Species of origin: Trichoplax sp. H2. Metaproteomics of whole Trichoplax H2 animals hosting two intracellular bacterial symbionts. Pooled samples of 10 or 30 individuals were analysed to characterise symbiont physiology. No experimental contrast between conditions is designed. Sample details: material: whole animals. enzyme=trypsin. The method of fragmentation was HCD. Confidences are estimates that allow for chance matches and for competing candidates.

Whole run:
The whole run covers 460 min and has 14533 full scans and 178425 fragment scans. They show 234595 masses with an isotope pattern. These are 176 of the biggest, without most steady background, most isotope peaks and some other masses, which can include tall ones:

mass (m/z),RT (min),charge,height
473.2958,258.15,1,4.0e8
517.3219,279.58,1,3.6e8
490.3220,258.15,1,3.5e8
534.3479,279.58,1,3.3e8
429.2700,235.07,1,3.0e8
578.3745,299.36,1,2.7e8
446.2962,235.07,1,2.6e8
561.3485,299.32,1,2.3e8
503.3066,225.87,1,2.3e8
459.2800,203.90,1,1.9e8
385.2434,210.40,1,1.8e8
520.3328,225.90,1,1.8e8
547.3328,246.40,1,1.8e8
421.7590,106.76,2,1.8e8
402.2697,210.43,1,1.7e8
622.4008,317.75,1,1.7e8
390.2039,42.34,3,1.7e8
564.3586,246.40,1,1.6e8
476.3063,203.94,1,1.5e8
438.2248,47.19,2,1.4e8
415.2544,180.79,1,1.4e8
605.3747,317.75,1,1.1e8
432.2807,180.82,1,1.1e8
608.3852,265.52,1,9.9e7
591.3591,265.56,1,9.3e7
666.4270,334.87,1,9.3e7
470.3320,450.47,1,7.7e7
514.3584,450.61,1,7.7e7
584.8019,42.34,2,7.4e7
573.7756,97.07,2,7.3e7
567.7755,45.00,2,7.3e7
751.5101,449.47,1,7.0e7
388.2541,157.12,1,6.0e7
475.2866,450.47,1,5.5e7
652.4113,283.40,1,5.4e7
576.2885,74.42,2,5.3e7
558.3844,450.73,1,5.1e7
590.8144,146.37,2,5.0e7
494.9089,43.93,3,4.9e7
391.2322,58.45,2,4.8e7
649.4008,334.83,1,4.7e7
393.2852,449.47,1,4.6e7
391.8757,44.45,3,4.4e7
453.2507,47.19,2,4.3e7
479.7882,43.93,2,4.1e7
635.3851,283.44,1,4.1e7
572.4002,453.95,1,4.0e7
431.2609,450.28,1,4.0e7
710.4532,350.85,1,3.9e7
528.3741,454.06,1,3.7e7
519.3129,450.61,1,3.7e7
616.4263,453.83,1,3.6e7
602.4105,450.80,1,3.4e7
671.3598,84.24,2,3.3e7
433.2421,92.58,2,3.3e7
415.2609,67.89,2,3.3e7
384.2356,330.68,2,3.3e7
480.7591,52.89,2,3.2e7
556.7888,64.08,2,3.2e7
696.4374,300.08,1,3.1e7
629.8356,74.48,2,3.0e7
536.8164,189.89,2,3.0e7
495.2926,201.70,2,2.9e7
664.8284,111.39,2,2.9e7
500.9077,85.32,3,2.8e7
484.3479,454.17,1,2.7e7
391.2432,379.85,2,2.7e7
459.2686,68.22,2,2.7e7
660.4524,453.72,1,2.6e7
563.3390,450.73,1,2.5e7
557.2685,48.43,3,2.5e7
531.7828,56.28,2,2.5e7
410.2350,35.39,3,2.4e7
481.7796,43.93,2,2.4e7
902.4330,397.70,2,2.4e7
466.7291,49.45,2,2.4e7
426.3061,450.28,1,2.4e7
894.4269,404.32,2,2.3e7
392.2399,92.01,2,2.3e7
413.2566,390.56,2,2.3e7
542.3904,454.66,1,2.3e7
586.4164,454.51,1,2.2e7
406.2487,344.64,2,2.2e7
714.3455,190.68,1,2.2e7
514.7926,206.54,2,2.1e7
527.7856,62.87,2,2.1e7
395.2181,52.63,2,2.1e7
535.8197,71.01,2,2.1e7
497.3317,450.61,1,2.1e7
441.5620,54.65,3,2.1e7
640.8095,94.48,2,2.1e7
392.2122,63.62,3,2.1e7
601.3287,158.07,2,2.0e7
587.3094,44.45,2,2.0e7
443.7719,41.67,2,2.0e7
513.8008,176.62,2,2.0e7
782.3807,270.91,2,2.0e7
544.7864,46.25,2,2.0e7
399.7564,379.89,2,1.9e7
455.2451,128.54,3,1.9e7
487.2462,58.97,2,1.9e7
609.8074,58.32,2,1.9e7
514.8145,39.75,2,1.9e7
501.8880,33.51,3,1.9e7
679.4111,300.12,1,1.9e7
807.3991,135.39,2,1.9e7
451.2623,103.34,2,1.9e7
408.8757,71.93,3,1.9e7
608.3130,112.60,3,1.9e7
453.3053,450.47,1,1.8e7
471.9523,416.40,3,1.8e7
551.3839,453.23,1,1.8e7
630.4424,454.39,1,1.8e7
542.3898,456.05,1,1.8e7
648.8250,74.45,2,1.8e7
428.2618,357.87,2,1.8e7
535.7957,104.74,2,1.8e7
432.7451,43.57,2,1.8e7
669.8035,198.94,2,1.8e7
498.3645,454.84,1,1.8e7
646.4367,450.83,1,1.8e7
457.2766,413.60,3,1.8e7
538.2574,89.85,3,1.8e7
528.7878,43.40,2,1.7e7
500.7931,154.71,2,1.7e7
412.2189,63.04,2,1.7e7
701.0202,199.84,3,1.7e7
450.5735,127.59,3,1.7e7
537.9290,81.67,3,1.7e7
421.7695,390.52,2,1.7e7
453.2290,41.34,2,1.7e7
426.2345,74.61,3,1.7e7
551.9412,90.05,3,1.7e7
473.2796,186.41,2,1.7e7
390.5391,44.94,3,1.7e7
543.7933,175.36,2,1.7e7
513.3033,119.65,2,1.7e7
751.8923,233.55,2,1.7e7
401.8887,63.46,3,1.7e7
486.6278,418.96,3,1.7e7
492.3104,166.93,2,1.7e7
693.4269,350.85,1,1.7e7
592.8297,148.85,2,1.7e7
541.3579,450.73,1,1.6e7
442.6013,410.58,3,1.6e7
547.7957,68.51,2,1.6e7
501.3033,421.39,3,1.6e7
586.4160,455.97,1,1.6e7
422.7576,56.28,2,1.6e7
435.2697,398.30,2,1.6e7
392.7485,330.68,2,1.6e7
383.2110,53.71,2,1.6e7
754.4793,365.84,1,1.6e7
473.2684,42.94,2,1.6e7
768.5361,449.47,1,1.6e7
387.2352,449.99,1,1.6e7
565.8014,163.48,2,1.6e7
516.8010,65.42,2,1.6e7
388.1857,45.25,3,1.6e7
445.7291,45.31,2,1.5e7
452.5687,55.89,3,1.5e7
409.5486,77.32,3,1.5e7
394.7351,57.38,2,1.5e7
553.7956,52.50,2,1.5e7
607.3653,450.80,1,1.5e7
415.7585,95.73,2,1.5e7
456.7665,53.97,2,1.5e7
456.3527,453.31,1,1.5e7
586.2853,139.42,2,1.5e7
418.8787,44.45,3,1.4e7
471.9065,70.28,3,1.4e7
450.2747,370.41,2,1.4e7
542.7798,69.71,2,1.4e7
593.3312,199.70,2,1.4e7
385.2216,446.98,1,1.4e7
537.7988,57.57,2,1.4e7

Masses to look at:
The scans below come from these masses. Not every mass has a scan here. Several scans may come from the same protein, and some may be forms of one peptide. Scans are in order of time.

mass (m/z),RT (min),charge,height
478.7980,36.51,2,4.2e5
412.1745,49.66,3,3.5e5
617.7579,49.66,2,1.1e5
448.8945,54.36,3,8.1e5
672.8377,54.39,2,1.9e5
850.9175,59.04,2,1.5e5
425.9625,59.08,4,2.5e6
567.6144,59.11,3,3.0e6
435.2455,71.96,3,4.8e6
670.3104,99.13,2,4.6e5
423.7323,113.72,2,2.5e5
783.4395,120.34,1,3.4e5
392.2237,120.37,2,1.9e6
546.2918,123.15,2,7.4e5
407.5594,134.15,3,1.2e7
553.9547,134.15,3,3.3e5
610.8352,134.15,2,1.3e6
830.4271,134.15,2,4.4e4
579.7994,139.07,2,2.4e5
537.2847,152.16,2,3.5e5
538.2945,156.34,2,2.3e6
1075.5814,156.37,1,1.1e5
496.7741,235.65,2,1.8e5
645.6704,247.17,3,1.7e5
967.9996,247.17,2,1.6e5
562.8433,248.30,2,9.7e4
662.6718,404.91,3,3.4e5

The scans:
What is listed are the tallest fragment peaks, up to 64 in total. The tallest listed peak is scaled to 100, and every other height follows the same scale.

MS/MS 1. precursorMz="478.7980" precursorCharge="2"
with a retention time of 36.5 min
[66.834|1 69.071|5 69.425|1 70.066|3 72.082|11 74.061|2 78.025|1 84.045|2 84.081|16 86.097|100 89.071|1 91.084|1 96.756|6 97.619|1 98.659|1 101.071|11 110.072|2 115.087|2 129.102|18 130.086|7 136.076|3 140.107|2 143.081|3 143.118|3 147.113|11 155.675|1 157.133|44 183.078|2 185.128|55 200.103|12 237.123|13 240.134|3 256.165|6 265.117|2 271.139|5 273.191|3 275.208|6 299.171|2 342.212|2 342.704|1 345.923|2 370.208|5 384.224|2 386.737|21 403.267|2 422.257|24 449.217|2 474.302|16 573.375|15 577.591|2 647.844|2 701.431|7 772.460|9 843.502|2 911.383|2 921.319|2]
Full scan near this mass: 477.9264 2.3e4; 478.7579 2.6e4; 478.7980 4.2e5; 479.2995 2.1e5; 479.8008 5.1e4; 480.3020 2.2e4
Best hit: IAAQVAQKK, confident
From: 40S ribosomal protein S19 (TRIADDRAFT_38108, B3S4T5, Trichoplax adhaerens)
Fragment annotation:
- 72.08: imm. V
- 84.05: imm. Q-NH3
- 84.08: imm. K-NH3
- 86.10: imm. L/I
- 101.07: imm. Q
- 115.09: int. AA-CO
- 129.10: y1-H2O
- 130.09: y1-NH3
- 143.08: int. AA
- 147.11: y1
- 157.13: a2
- 185.13: b2
- 200.10: int. AQ
- 256.17: b3
- 271.14: int. AAQ
- 275.21: y2
- 299.17: int. AQV
- 342.70: y6-NH3++
- 370.21: int. AAQV
- 384.22: b4
- 386.74: y7++
- 403.27: y3
- 422.26: y8++
- 474.30: y4
- 573.38: y5
- 701.43: y6
- 772.46: y7
- 843.50: y8

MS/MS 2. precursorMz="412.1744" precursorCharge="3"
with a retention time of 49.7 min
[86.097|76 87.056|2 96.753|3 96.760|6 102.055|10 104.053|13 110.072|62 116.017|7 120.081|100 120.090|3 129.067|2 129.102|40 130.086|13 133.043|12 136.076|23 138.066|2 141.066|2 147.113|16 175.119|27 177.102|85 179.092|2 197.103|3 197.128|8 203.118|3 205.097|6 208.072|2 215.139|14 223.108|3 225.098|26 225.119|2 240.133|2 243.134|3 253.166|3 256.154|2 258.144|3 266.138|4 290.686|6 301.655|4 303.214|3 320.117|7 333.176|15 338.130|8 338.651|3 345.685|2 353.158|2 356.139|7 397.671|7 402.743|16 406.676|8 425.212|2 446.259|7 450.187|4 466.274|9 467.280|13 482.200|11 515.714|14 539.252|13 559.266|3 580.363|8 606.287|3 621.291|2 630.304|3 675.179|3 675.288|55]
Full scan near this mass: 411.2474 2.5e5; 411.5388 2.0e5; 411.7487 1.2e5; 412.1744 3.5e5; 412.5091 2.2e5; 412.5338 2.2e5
Best hit: GFMSHPQC(+57.02)DR, confident
From: dihydrofolate reductase (TRIADDRAFT_52382, B3RI81, Trichoplax adhaerens)
Fragment annotation:
- 104.05: imm. M
- 110.07: imm. H
- 120.08: imm. F
- 133.04: imm. C(cam)
- 175.12: y1
- 177.10: a2
- 197.10: int. SH-CO
- 205.10: b2
- 225.10: int. SH
- 338.13: int. MSH-H2O
- 356.14: int. MSH
- 397.67: y6-H2O++
- 406.68: y6++
- 450.19: y7++
- 515.71: y8++
- 675.29: y5

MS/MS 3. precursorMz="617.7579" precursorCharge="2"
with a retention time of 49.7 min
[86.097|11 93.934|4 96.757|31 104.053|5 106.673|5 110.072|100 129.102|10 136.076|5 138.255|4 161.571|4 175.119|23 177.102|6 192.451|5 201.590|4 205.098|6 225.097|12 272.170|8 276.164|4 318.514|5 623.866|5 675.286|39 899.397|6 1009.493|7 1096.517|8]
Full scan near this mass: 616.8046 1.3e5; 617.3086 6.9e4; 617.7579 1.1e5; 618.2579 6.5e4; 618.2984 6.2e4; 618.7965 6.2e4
The same neutral mass as scan 2, at another charge and at about the same time. Recurring here: that scan's b2, y1 and y5.
Best hit: GFMSHPQC(+57.02)DR, fairly confident
From: dihydrofolate reductase (TRIADDRAFT_52382, B3RI81, Trichoplax adhaerens)
Fragment annotation:
- 104.05: imm. M
- 110.07: imm. H
- 175.12: y1
- 177.10: a2
- 205.10: b2
- 225.10: int. SH
- 675.29: y5
- 899.40: y7

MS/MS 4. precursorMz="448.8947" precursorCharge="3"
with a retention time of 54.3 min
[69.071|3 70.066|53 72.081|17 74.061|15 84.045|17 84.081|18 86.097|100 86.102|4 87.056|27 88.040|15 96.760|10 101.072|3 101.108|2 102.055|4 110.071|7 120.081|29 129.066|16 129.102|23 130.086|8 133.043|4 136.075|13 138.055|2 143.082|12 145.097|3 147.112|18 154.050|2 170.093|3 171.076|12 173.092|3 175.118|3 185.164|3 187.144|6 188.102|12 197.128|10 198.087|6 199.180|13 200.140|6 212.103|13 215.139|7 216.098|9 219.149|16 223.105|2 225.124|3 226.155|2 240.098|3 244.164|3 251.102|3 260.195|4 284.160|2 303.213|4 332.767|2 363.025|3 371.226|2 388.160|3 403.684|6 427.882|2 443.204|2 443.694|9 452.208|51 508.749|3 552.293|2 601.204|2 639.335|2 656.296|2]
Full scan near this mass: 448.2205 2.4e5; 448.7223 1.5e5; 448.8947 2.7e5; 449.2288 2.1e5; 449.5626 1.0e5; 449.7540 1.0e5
Best hit: NTIIPNC(+57.02)NDRK, fairly confident
From: Expressed protein (TRIADDRAFT_64322, B3SA61, Trichoplax adhaerens)
Fragment annotation:
- 70.07: imm. P
- 74.06: y1++
- 84.08: imm. K-NH3
- 86.10: imm. L/I
- 87.06: a1
- 88.04: imm. D
- 101.11: imm. K
- 129.10: y1-H2O
- 130.09: y1-NH3
- 133.04: imm. C(cam)
- 147.11: y1
- 187.14: int. TI-CO
- 188.10: a2
- 197.13: int. TI-H2O
- 198.09: b2-H2O
- 212.10: int. PN
- 215.14: int. TI
- 216.10: b2
- 303.21: y2
- 403.68: y6++
- 443.20: y7-H2O++
- 443.69: y7-NH3++
- 452.21: y7++
- 508.75: y8++
- 601.20: int. PNC(+57.02)ND

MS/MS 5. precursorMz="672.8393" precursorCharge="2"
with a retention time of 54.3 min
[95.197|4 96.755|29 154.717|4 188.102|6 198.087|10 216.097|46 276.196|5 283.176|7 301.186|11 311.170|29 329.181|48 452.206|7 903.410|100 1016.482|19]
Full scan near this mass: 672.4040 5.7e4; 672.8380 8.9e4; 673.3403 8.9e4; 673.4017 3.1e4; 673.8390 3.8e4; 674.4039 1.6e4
Best hit: NTIIPNC(+57.02)NDRK, fairly confident
From: Expressed protein (TRIADDRAFT_64322, B3SA61, Trichoplax adhaerens)
Fragment annotation:
- 188.10: a2
- 198.09: b2-H2O
- 216.10: b2
- 301.19: a3
- 311.17: b3-H2O
- 329.18: b3
- 452.21: y7++
- 903.41: y7
- 1016.48: y8

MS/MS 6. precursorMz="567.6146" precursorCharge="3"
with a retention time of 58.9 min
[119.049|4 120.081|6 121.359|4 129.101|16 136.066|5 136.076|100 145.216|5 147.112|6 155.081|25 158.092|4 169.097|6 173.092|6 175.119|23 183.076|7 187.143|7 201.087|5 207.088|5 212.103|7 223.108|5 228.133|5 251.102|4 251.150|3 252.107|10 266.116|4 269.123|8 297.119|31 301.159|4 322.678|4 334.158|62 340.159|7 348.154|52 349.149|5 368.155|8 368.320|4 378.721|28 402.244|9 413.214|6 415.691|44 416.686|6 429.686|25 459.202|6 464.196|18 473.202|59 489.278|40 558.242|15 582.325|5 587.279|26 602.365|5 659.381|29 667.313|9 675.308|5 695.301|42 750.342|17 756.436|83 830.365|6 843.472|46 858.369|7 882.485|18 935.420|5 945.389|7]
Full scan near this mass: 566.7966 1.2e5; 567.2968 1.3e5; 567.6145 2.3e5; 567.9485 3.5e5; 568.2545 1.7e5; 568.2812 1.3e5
Best hit: GSRPC(+57.02)HYSPGISGVAR, confident
From: 40S ribosomal protein S19 (TRIADDRAFT_38108, B3S4T5, Trichoplax adhaerens)
Fragment annotation:
- 136.08: imm. Y
- 155.08: int. PG
- 158.09: y1-NH3
- 175.12: y1
- 223.11: int. YS-CO
- 228.13: int. GVA
- 251.10: int. YS
- 301.16: b3
- 348.15: b6++
- 378.72: y8++
- 402.24: y4
- 429.69: b7++
- 464.20: b8-H2O++
- 473.20: b8++
- 489.28: y5
- 558.24: b5
- 602.37: y6
- 659.38: y7
- 695.30: b6
- 756.44: y8
- 830.37: a7
- 843.47: y9
- 858.37: b7
- 945.39: b8
Likely co-fragmented peptide: EAGGAYSSSHLG (2+), giving b2 201.09, y4 413.21, y6 587.28, y7 750.34, y10 935.42

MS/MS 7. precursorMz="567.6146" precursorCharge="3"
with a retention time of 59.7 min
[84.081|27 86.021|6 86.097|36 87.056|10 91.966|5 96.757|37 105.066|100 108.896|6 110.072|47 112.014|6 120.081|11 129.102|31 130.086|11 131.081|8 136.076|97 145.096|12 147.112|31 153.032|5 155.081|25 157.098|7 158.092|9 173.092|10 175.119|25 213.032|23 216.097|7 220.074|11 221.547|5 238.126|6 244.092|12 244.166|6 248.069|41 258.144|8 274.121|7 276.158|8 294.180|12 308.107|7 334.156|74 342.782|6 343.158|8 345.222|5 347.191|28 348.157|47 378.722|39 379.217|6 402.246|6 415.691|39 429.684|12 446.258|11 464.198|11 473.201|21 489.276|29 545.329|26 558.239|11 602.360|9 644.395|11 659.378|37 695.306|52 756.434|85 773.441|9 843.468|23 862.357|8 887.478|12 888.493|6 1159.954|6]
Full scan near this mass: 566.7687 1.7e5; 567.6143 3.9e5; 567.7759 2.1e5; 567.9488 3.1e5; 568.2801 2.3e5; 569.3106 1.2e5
Same precursor as scan 6. Recurring here: that scan's y1, y4, y5, y6, y7, y8, y8++ and y9.
Best hit: GSRPC(+57.02)HYSPGISGVAR, confident
From: 40S ribosomal protein S19 (TRIADDRAFT_38108, B3S4T5, Trichoplax adhaerens)
Fragment annotation:
- 86.10: imm. L/I
- 110.07: imm. H
- 129.10: int. GV-CO
- 136.08: imm. Y
- 155.08: int. PG
- 157.10: int. GV
- 158.09: y1-NH3
- 175.12: y1
- 258.14: int. GIS
- 345.22: y3
- 348.16: b6++
- 378.72: y8++
- 402.25: y4
- 429.68: b7++
- 464.20: b8-H2O++
- 473.20: b8++
- 489.28: y5
- 558.24: b5
- 602.36: y6
- 659.38: y7
- 695.31: b6
- 756.43: y8
- 843.47: y9
Likely co-fragmented peptide: SC(+57.02)NEVVVAEK (2+), giving y1 147.11, b2 248.07, y3 347.19, y4 446.26, y5 545.33, y6 644.40, y7 773.44, y8 887.48

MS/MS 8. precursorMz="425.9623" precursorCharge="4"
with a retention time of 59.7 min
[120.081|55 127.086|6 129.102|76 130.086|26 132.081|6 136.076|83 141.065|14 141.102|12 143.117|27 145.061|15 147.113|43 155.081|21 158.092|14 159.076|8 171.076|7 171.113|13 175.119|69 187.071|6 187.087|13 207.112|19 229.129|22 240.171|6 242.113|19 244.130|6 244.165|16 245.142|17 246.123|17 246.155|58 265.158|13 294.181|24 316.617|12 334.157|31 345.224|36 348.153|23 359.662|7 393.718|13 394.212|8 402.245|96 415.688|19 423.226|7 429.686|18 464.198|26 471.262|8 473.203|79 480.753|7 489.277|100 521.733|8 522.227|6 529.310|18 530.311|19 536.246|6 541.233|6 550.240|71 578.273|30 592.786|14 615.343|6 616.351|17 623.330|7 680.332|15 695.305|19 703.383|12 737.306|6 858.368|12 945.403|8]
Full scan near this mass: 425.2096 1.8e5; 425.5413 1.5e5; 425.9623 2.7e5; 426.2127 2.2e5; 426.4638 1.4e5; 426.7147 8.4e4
Same neutral mass as scan 6, in a different charge state. Recurring here: that scan's b6++, b7, b7++, b8, b8++, y1, y4 and y5.
Best hit: GSRPC(+57.02)HYSPGISGVAR, confident
From: 40S ribosomal protein S19 (TRIADDRAFT_38108, B3S4T5, Trichoplax adhaerens)
Fragment annotation:
- 127.09: int. PG-CO
- 136.08: imm. Y
- 143.12: int. GI-CO
- 145.06: b2
- 155.08: int. PG
- 158.09: y1-NH3
- 171.11: int. GI
- 175.12: y1
- 229.13: y2-NH3
- 242.11: int. SPG
- 244.13: int. SGV
- 245.14: y5++
- 246.16: y2
- 345.22: y3
- 348.15: b6++
- 402.25: y4
- 429.69: b7++
- 464.20: b8-H2O++
- 471.26: y5-H2O
- 473.20: b8++
- 489.28: y5
- 521.73: b9++
- 541.23: b10-H2O++
- 550.24: b10++
- 695.31: b6
- 858.37: b7
- 945.40: b8

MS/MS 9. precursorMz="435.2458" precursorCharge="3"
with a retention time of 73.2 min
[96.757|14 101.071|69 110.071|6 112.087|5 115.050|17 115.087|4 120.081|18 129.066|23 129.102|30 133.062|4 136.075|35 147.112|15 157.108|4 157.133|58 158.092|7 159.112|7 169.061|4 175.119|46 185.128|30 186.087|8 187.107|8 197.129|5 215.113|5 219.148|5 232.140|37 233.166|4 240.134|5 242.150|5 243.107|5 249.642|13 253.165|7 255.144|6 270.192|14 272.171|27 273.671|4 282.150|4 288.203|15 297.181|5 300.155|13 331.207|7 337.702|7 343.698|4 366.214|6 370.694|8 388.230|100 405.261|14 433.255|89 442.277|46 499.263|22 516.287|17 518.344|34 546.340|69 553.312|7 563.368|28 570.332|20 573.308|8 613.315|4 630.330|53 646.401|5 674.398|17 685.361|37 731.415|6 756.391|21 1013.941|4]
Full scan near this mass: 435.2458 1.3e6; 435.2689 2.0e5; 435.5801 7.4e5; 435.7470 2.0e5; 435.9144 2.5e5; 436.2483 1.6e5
Best hit: RIYLQGGQGVGR, confident
From: 40S ribosomal protein S19 (TRIADDRAFT_38108, B3S4T5, Trichoplax adhaerens)
Fragment annotation:
- 101.07: imm. Q
- 112.09: imm. R-NH3
- 115.05: int. GG
- 136.08: imm. Y
- 157.11: y1-H2O
- 158.09: y1-NH3
- 175.12: y1
- 186.09: int. QG
- 215.11: y2-NH3
- 232.14: y2
- 242.15: int. LQ
- 243.11: int. QGG
- 253.17: b2-NH3
- 270.19: b2
- 273.67: b4++
- 331.21: y3
- 337.70: b5++
- 366.21: b6++
- 388.23: y4
- 405.26: a3
- 433.26: b3
- 499.26: y5-NH3
- 516.29: y5
- 518.34: a4
- 546.34: b4
- 573.31: y6
- 630.33: y7
- 646.40: a5
- 674.40: b5
- 731.42: b6

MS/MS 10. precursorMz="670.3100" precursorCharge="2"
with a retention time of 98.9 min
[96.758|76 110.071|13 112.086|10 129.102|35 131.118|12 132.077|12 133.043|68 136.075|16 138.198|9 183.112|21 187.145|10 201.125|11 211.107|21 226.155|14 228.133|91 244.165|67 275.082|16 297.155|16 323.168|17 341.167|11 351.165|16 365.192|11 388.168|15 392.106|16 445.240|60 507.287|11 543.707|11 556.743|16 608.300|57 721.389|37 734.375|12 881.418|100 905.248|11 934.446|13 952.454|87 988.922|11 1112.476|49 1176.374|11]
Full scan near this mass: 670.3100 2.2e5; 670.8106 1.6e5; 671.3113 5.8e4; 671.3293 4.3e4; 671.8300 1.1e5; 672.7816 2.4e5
Best hit: INC(+57.02)AC(+57.02)IYGGSPK, confident
From: RNA helicase (TRIADDRAFT_63563, B3RIS6, Trichoplax adhaerens)
Fragment annotation:
- 129.10: y1-H2O
- 133.04: imm. C(cam)
- 136.08: imm. Y
- 211.11: b2-NH3
- 226.16: y2-H2O
- 228.13: b2
- 244.17: y2
- 275.08: int. NC(+57.02)
- 388.17: b3
- 392.11: int. C(+57.02)AC(+57.02)
- 445.24: y5
- 556.74: y10++
- 608.30: y6
- 721.39: y7
- 881.42: y8
- 934.45: y9-H2O
- 952.45: y9
- 1112.48: y10

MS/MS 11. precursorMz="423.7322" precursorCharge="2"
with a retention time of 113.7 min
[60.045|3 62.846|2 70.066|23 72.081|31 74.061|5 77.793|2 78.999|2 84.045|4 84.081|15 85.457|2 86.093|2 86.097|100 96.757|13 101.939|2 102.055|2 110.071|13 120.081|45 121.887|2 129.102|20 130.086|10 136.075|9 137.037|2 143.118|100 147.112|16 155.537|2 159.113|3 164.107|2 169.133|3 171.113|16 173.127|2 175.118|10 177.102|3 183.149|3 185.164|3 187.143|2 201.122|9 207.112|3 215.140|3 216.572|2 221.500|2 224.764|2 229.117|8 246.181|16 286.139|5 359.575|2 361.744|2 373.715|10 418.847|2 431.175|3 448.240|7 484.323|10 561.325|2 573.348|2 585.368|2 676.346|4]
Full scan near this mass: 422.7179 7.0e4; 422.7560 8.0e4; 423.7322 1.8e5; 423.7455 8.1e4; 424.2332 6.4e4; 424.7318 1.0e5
Best hit: GLDISDVK, confident
From: RNA helicase (TRIADDRAFT_63563, B3RIS6, Trichoplax adhaerens)
Fragment annotation:
- 60.05: imm. S
- 72.08: imm. V
- 84.08: imm. K-NH3
- 86.10: imm. L/I
- 129.10: y1-H2O
- 130.09: y1-NH3
- 143.12: a2
- 147.11: y1
- 171.11: b2
- 173.13: int. IS-CO
- 201.12: int. IS
- 229.12: int. LD
- 246.18: y2
- 286.14: b3
- 431.18: int. DISD
- 448.24: y4
- 561.33: y5
- 676.35: y6

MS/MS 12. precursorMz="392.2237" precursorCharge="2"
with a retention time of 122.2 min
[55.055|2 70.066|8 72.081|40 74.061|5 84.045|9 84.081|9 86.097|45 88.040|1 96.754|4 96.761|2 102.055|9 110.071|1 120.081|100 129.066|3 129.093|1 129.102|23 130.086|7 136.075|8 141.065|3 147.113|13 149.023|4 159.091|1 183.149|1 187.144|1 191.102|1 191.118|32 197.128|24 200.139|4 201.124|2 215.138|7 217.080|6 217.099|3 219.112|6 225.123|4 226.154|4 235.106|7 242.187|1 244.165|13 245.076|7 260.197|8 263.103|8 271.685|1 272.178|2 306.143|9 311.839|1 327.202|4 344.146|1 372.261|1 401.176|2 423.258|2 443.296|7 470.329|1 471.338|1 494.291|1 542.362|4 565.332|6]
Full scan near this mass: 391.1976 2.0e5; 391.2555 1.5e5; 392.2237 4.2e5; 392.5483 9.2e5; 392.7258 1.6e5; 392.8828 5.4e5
Best hit: AFAAYLK, confident
From: 40S ribosomal protein S19 (TRIADDRAFT_38108, B3S4T5, Trichoplax adhaerens)
Fragment annotation:
- 84.08: imm. K-NH3
- 86.10: imm. L/I
- 120.08: imm. F
- 129.10: y1-H2O
- 130.09: y1-NH3
- 136.08: imm. Y
- 147.11: y1
- 191.12: a2
- 219.11: b2
- 235.11: int. AY
- 242.19: y2-H2O
- 260.20: y2
- 306.14: int. AAY
- 423.26: y3
- 494.29: y4
- 565.33: y5

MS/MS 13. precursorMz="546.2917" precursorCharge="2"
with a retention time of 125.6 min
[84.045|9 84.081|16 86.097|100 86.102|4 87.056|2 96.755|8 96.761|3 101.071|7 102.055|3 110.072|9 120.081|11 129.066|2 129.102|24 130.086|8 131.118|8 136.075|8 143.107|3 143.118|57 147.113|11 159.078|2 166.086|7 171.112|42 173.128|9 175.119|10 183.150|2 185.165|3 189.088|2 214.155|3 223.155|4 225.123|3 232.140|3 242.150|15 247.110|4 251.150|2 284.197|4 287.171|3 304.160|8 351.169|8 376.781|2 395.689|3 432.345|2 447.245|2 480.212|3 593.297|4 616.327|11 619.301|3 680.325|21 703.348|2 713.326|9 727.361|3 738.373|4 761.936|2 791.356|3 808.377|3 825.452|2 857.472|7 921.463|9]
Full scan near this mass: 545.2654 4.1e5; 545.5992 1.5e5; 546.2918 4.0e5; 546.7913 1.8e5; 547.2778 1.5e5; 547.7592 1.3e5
Best hit: AVLQSLEGM(+15.99)K, confident
From: 40S ribosomal protein S19 (TRIADDRAFT_38108, B3S4T5, Trichoplax adhaerens)
Fragment annotation:
- 84.05: imm. E-H2O
- 84.08: imm. K-NH3
- 86.10: imm. L/I
- 101.07: imm. Q
- 102.06: imm. E
- 129.10: y1-H2O
- 130.09: y1-NH3
- 143.12: a2
- 147.11: y1
- 171.11: b2
- 214.16: int. LQ-CO
- 242.15: int. LQ
- 284.20: b3
- 287.17: y3-CH4SO
- 351.17: y3
- 395.69: y7-H2O++
- 480.21: y4
- 593.30: y5
- 616.33: y6-CH4SO
- 680.33: y6
- 791.36: y7-NH3
- 808.38: y7
- 857.47: y8-CH4SO
- 921.46: y8

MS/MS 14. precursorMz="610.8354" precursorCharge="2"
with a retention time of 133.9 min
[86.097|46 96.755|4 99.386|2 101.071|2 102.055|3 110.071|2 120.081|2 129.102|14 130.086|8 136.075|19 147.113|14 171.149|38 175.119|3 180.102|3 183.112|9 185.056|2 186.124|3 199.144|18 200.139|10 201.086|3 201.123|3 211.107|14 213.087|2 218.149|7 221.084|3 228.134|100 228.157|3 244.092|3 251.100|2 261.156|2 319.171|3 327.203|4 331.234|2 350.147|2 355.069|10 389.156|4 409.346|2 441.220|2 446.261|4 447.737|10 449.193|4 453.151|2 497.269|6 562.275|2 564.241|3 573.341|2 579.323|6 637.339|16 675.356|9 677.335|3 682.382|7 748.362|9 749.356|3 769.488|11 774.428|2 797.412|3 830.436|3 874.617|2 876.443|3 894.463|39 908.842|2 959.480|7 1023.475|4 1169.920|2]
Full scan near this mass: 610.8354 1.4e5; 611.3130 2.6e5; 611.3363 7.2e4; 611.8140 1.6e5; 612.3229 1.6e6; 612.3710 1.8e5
Best hit: LNVPDHVDLAK, confident
From: 40S ribosomal protein S19 (TRIADDRAFT_38108, B3S4T5, Trichoplax adhaerens)
Fragment annotation:
- 86.10: imm. L/I
- 110.07: imm. H
- 129.10: y1-H2O
- 130.09: y1-NH3
- 147.11: y1
- 200.14: a2
- 201.12: y2-NH3
- 211.11: b2-NH3
- 213.09: int. PD
- 218.15: y2
- 228.13: b2
- 327.20: b3
- 331.23: y3
- 350.15: int. PDH
- 446.26: y4
- 447.74: y8++
- 497.27: y9++
- 564.24: int. PDHVD
- 682.38: y6
- 797.41: y7
- 876.44: y8-H2O
- 894.46: y8

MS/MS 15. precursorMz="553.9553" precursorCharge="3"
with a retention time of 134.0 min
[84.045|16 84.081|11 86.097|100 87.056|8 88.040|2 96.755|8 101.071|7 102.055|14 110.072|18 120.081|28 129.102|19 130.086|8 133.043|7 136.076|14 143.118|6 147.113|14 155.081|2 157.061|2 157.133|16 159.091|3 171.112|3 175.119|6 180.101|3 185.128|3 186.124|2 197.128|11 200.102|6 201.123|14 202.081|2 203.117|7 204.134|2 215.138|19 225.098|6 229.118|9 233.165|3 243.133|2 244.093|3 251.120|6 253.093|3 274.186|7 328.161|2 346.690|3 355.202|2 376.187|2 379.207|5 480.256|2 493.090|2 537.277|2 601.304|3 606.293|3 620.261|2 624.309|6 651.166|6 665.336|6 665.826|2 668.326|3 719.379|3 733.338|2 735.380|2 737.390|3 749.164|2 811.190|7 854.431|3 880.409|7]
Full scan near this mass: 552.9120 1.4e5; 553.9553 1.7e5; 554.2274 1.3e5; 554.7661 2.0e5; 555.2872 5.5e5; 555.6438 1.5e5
Best hit: ELAQQVHSVSTTFGR, fairly confident
From: RNA helicase (TRIADDRAFT_63563, B3RIS6, Trichoplax adhaerens)
Fragment annotation:
- 84.05: imm. E-H2O
- 86.10: imm. L/I
- 101.07: imm. Q
- 102.06: a1
- 110.07: imm. H
- 120.08: imm. F
- 157.13: int. LA-CO
- 175.12: y1
- 185.13: int. LA
- 200.10: int. AQ
- 215.14: a2
- 225.10: int. HS
- 243.13: b2
- 328.16: int. AQQ
- 379.21: y3
- 480.26: y4
- 537.28: y10-NH3++
- 601.30: y11-NH3++
- 665.34: y12-NH3++
- 668.33: y6
- 854.43: y8

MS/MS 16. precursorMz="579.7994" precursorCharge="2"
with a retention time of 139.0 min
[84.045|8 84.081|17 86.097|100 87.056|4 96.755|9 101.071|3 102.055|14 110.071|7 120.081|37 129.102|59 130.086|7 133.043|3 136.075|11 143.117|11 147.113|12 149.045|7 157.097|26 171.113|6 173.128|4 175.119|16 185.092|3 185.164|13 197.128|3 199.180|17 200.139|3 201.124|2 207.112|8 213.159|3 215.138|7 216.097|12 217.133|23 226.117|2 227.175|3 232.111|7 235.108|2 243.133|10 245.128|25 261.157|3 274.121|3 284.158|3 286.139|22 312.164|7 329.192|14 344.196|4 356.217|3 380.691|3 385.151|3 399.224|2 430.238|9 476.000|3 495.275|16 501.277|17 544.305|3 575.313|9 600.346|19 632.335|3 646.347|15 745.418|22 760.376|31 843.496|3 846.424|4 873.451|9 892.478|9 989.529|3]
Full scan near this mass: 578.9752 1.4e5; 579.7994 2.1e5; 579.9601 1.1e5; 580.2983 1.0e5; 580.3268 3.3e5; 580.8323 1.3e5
Best hit: GVEIC(+57.02)VATPGR, confident
From: RNA helicase (TRIADDRAFT_63563, B3RIS6, Trichoplax adhaerens)
Fragment annotation:
- 84.05: imm. E-H2O
- 86.10: imm. L/I
- 102.06: imm. E
- 129.10: a2
- 133.04: imm. C(cam)
- 143.12: int. VA-CO
- 157.10: b2
- 171.11: int. VA
- 175.12: y1
- 215.14: int. EI-CO
- 243.13: int. EI
- 274.12: int. IC(+57.02)
- 286.14: b3
- 312.16: y3-NH3
- 329.19: y3
- 380.69: y7++
- 399.22: b4
- 430.24: y4
- 501.28: y5
- 600.35: y6
- 760.38: y7
- 873.45: y8

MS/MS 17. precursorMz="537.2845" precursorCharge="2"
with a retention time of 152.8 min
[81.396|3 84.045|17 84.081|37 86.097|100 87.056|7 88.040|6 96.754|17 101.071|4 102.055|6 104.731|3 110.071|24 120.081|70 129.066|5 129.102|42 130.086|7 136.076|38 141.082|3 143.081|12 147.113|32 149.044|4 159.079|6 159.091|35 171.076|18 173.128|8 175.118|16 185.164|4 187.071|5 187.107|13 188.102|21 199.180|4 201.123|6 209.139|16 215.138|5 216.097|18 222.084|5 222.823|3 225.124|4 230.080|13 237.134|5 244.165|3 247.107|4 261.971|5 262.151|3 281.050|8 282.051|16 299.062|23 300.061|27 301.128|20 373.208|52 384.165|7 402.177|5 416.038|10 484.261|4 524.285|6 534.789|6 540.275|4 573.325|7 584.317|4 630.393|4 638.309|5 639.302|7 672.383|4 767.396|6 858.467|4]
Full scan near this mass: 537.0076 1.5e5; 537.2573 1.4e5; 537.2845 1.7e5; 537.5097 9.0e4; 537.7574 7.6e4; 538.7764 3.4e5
Best hit: NTWVSIPEK, confident
From: dihydrofolate reductase (TRIADDRAFT_52382, B3RI81, Trichoplax adhaerens)
Fragment annotation:
- 84.05: imm. E-H2O
- 84.08: imm. K-NH3
- 86.10: imm. L/I
- 87.06: a1
- 102.06: imm. E
- 129.10: y1-H2O
- 130.09: y1-NH3
- 147.11: y1
- 159.09: imm. W
- 188.10: a2
- 216.10: b2
- 373.21: y3
- 384.17: b3-H2O
- 402.18: b3
- 573.33: y5
- 672.38: y6
- 858.47: y7

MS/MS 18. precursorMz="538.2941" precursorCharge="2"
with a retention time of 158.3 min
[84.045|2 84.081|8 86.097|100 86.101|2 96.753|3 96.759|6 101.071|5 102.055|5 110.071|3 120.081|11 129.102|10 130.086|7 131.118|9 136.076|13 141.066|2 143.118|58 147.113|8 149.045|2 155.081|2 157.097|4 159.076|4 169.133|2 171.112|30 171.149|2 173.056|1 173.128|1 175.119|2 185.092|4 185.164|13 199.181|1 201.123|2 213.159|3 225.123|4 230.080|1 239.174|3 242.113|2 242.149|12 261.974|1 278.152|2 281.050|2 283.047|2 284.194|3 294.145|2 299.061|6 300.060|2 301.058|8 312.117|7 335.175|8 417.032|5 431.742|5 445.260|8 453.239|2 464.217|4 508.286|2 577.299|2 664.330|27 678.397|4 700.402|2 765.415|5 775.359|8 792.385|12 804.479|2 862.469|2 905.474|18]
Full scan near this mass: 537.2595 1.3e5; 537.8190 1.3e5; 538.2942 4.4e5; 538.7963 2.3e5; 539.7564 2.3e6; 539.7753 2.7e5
Against scan 13, the neutral mass is about 16.00 Da lighter. Shared peaks include that scan's b2, b3 and y1. Moved by the same mass: scan 13's y3 to 335.18, y4 to 464.22, y5 to 577.30, y6 to 664.33, y7 to 792.39.
Best hit: AVLQSLEGMK, confident
From: 40S ribosomal protein S19 (TRIADDRAFT_38108, B3S4T5, Trichoplax adhaerens)
Fragment annotation:
- 84.05: imm. E-H2O
- 84.08: imm. K-NH3
- 86.10: imm. L/I
- 101.07: imm. Q
- 102.06: imm. E
- 129.10: y1-H2O
- 130.09: y1-NH3
- 143.12: a2
- 147.11: y1
- 171.11: b2
- 173.13: int. SL-CO
- 185.16: int. VL-CO
- 201.12: int. SL
- 213.16: int. VL
- 242.15: int. LQ
- 278.15: y2
- 284.19: b3
- 335.18: y3
- 453.24: y8++
- 464.22: y4
- 577.30: y5
- 664.33: y6
- 775.36: y7-NH3
- 792.39: y7
- 905.47: y8

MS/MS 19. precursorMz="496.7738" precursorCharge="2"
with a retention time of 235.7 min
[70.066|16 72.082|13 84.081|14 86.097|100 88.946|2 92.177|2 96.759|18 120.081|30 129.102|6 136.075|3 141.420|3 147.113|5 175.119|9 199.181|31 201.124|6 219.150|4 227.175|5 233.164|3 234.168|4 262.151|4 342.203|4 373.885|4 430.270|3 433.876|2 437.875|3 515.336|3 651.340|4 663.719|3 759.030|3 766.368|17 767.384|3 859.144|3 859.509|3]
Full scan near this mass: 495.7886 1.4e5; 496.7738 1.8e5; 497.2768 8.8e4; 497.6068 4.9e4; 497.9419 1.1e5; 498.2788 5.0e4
Best hit: LLDFLESR, fairly confident
From: RNA helicase (TRIADDRAFT_63563, B3RIS6, Trichoplax adhaerens)
Fragment annotation:
- 86.10: imm. L/I
- 120.08: imm. F
- 175.12: y1
- 199.18: a2
- 227.18: b2
- 262.15: y2
- 342.20: b3
- 651.34: y5
- 766.37: y6

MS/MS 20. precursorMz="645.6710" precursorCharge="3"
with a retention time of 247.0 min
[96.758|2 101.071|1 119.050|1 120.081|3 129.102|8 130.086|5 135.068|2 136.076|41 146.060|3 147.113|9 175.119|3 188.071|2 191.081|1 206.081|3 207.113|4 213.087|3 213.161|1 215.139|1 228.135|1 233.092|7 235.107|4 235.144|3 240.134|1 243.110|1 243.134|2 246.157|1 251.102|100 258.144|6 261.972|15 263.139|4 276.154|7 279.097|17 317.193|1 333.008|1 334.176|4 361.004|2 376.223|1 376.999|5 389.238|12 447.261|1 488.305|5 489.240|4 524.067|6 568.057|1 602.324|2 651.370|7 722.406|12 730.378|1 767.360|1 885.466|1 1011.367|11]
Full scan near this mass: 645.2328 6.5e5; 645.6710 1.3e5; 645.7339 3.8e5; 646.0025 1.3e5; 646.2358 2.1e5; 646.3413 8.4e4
Best hit: EANQPINPDLIQLGDAAR, fairly confident
From: RNA helicase (TRIADDRAFT_63563, B3RIS6, Trichoplax adhaerens)
Fragment annotation:
- 101.07: imm. Q
- 175.12: y1
- 246.16: y2
- 317.19: y3
- 489.24: y5
- 602.32: y6
- 730.38: y7
- 767.36: b7

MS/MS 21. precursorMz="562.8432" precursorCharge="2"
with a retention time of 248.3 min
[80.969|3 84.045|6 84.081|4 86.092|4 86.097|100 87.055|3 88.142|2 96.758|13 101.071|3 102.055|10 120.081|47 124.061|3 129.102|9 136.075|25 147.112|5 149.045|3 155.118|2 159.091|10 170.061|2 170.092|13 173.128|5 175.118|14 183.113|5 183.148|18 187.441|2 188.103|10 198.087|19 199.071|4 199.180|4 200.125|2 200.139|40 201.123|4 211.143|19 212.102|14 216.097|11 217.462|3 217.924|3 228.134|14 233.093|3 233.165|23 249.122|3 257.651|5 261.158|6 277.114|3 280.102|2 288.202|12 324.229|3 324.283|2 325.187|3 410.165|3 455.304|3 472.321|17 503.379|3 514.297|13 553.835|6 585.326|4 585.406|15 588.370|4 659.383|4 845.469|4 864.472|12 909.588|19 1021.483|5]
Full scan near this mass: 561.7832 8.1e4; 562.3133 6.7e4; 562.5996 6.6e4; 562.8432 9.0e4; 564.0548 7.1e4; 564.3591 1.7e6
Best hit: QSPNLIALLR, confident
From: RNA helicase (TRIADDRAFT_63563, B3RIS6, Trichoplax adhaerens)
Fragment annotation:
- 84.05: imm. Q-NH3
- 86.10: imm. L/I
- 87.06: imm. N
- 101.07: a1
- 175.12: y1
- 188.10: a2
- 198.09: b2-H2O
- 199.07: b2-NH3
- 216.10: b2
- 288.20: y2
- 325.19: int. PNL
- 410.17: b4-NH3
- 472.32: y4
- 553.84: parent-H2O++
- 585.41: y5
- 909.59: y8

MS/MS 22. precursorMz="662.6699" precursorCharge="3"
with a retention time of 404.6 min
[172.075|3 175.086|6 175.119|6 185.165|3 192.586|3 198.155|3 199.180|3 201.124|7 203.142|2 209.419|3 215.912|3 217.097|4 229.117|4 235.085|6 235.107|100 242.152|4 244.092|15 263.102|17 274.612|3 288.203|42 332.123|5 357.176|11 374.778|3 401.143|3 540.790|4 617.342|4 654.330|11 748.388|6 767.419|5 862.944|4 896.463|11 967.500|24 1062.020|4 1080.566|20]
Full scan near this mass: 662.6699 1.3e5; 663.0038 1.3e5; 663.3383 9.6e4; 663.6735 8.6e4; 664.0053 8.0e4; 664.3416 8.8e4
Best hit: DFSSLDQLIAEIHNDIR, confident
From: Riboflavin kinase (TRIADDRAFT_52300, B3RHX0, Trichoplax adhaerens)
Fragment annotation:
- 175.12: y1
- 201.12: int. SL
- 229.12: int. LD
- 235.11: a2
- 242.15: int. QL
- 244.09: int. DQ
- 263.10: b2
- 288.20: y2
- 332.12: b3-H2O
- 357.18: int. LDQ
- 540.79: y9++
- 654.33: y5
- 767.42: y6
- 896.46: y7
- 967.50: y8
- 1080.57: y9

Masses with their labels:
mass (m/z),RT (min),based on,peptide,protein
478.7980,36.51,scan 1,IAAQVAQKK,40S ribosomal protein S19 (B3S4T5)
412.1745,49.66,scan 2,GFMSHPQC(+57.02)DR,dihydrofolate reductase (B3RI81)
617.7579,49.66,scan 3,GFMSHPQC(+57.02)DR,dihydrofolate reductase (B3RI81)
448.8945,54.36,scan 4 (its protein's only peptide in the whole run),NTIIPNC(+57.02)NDRK,Expressed protein (B3SA61) (rests on one peptide)
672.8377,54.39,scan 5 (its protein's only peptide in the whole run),NTIIPNC(+57.02)NDRK,Expressed protein (B3SA61) (rests on one peptide)
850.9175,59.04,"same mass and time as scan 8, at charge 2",GSRPC(+57.02)HYSPGISGVAR,40S ribosomal protein S19 (B3S4T5)
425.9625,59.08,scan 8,GSRPC(+57.02)HYSPGISGVAR,40S ribosomal protein S19 (B3S4T5)
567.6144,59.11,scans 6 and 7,GSRPC(+57.02)HYSPGISGVAR,40S ribosomal protein S19 (B3S4T5)
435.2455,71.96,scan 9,RIYLQGGQGVGR,40S ribosomal protein S19 (B3S4T5)
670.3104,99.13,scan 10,INC(+57.02)AC(+57.02)IYGGSPK,RNA helicase (B3RIS6)
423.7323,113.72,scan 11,GLDISDVK,RNA helicase (B3RIS6)
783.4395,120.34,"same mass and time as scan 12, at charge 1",AFAAYLK,40S ribosomal protein S19 (B3S4T5)
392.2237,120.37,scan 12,AFAAYLK,40S ribosomal protein S19 (B3S4T5)
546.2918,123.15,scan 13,AVLQSLEGM(+15.99)K,40S ribosomal protein S19 (B3S4T5)
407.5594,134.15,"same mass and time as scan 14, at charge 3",LNVPDHVDLAK,40S ribosomal protein S19 (B3S4T5)
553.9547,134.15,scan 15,ELAQQVHSVSTTFGR,RNA helicase (B3RIS6)
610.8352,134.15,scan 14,LNVPDHVDLAK,40S ribosomal protein S19 (B3S4T5)
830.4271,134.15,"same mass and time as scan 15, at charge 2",ELAQQVHSVSTTFGR,RNA helicase (B3RIS6)
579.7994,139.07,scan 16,GVEIC(+57.02)VATPGR,RNA helicase (B3RIS6)
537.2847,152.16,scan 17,NTWVSIPEK,dihydrofolate reductase (B3RI81)
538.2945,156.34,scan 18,AVLQSLEGMK,40S ribosomal protein S19 (B3S4T5)
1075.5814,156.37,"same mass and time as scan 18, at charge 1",AVLQSLEGMK,40S ribosomal protein S19 (B3S4T5)
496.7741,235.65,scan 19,LLDFLESR,RNA helicase (B3RIS6)
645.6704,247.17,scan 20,EANQPINPDLIQLGDAAR,RNA helicase (B3RIS6)
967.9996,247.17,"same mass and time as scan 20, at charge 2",EANQPINPDLIQLGDAAR,RNA helicase (B3RIS6)
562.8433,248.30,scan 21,QSPNLIALLR,RNA helicase (B3RIS6)
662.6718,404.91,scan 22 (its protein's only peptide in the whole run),DFSSLDQLIAEIHNDIR,Riboflavin kinase (B3RHX0) (rests on one peptide)

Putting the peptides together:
- Scans 1, 6, 7, 8, 9, 12, 13, 14 and 18: 6 peptides of 40S ribosomal protein S19 (TRIADDRAFT_38108, B3S4T5, Trichoplax adhaerens). These scans cover residues 19-25, 30-40, 65-76, 88-113 and 137-145 of its 147 residues.
- Scans 2, 3 and 17: 2 peptides of dihydrofolate reductase (TRIADDRAFT_52382, B3RI81, Trichoplax adhaerens). These scans cover residues 45-53 and 114-123 of its 174 residues.
- Scans 10, 11, 15, 16, 19, 20 and 21: 7 peptides of RNA helicase (TRIADDRAFT_63563, B3RIS6, Trichoplax adhaerens). These scans cover residues 163-177, 181-192, 202-220, 389-396 and 437-464 of its 654 residues.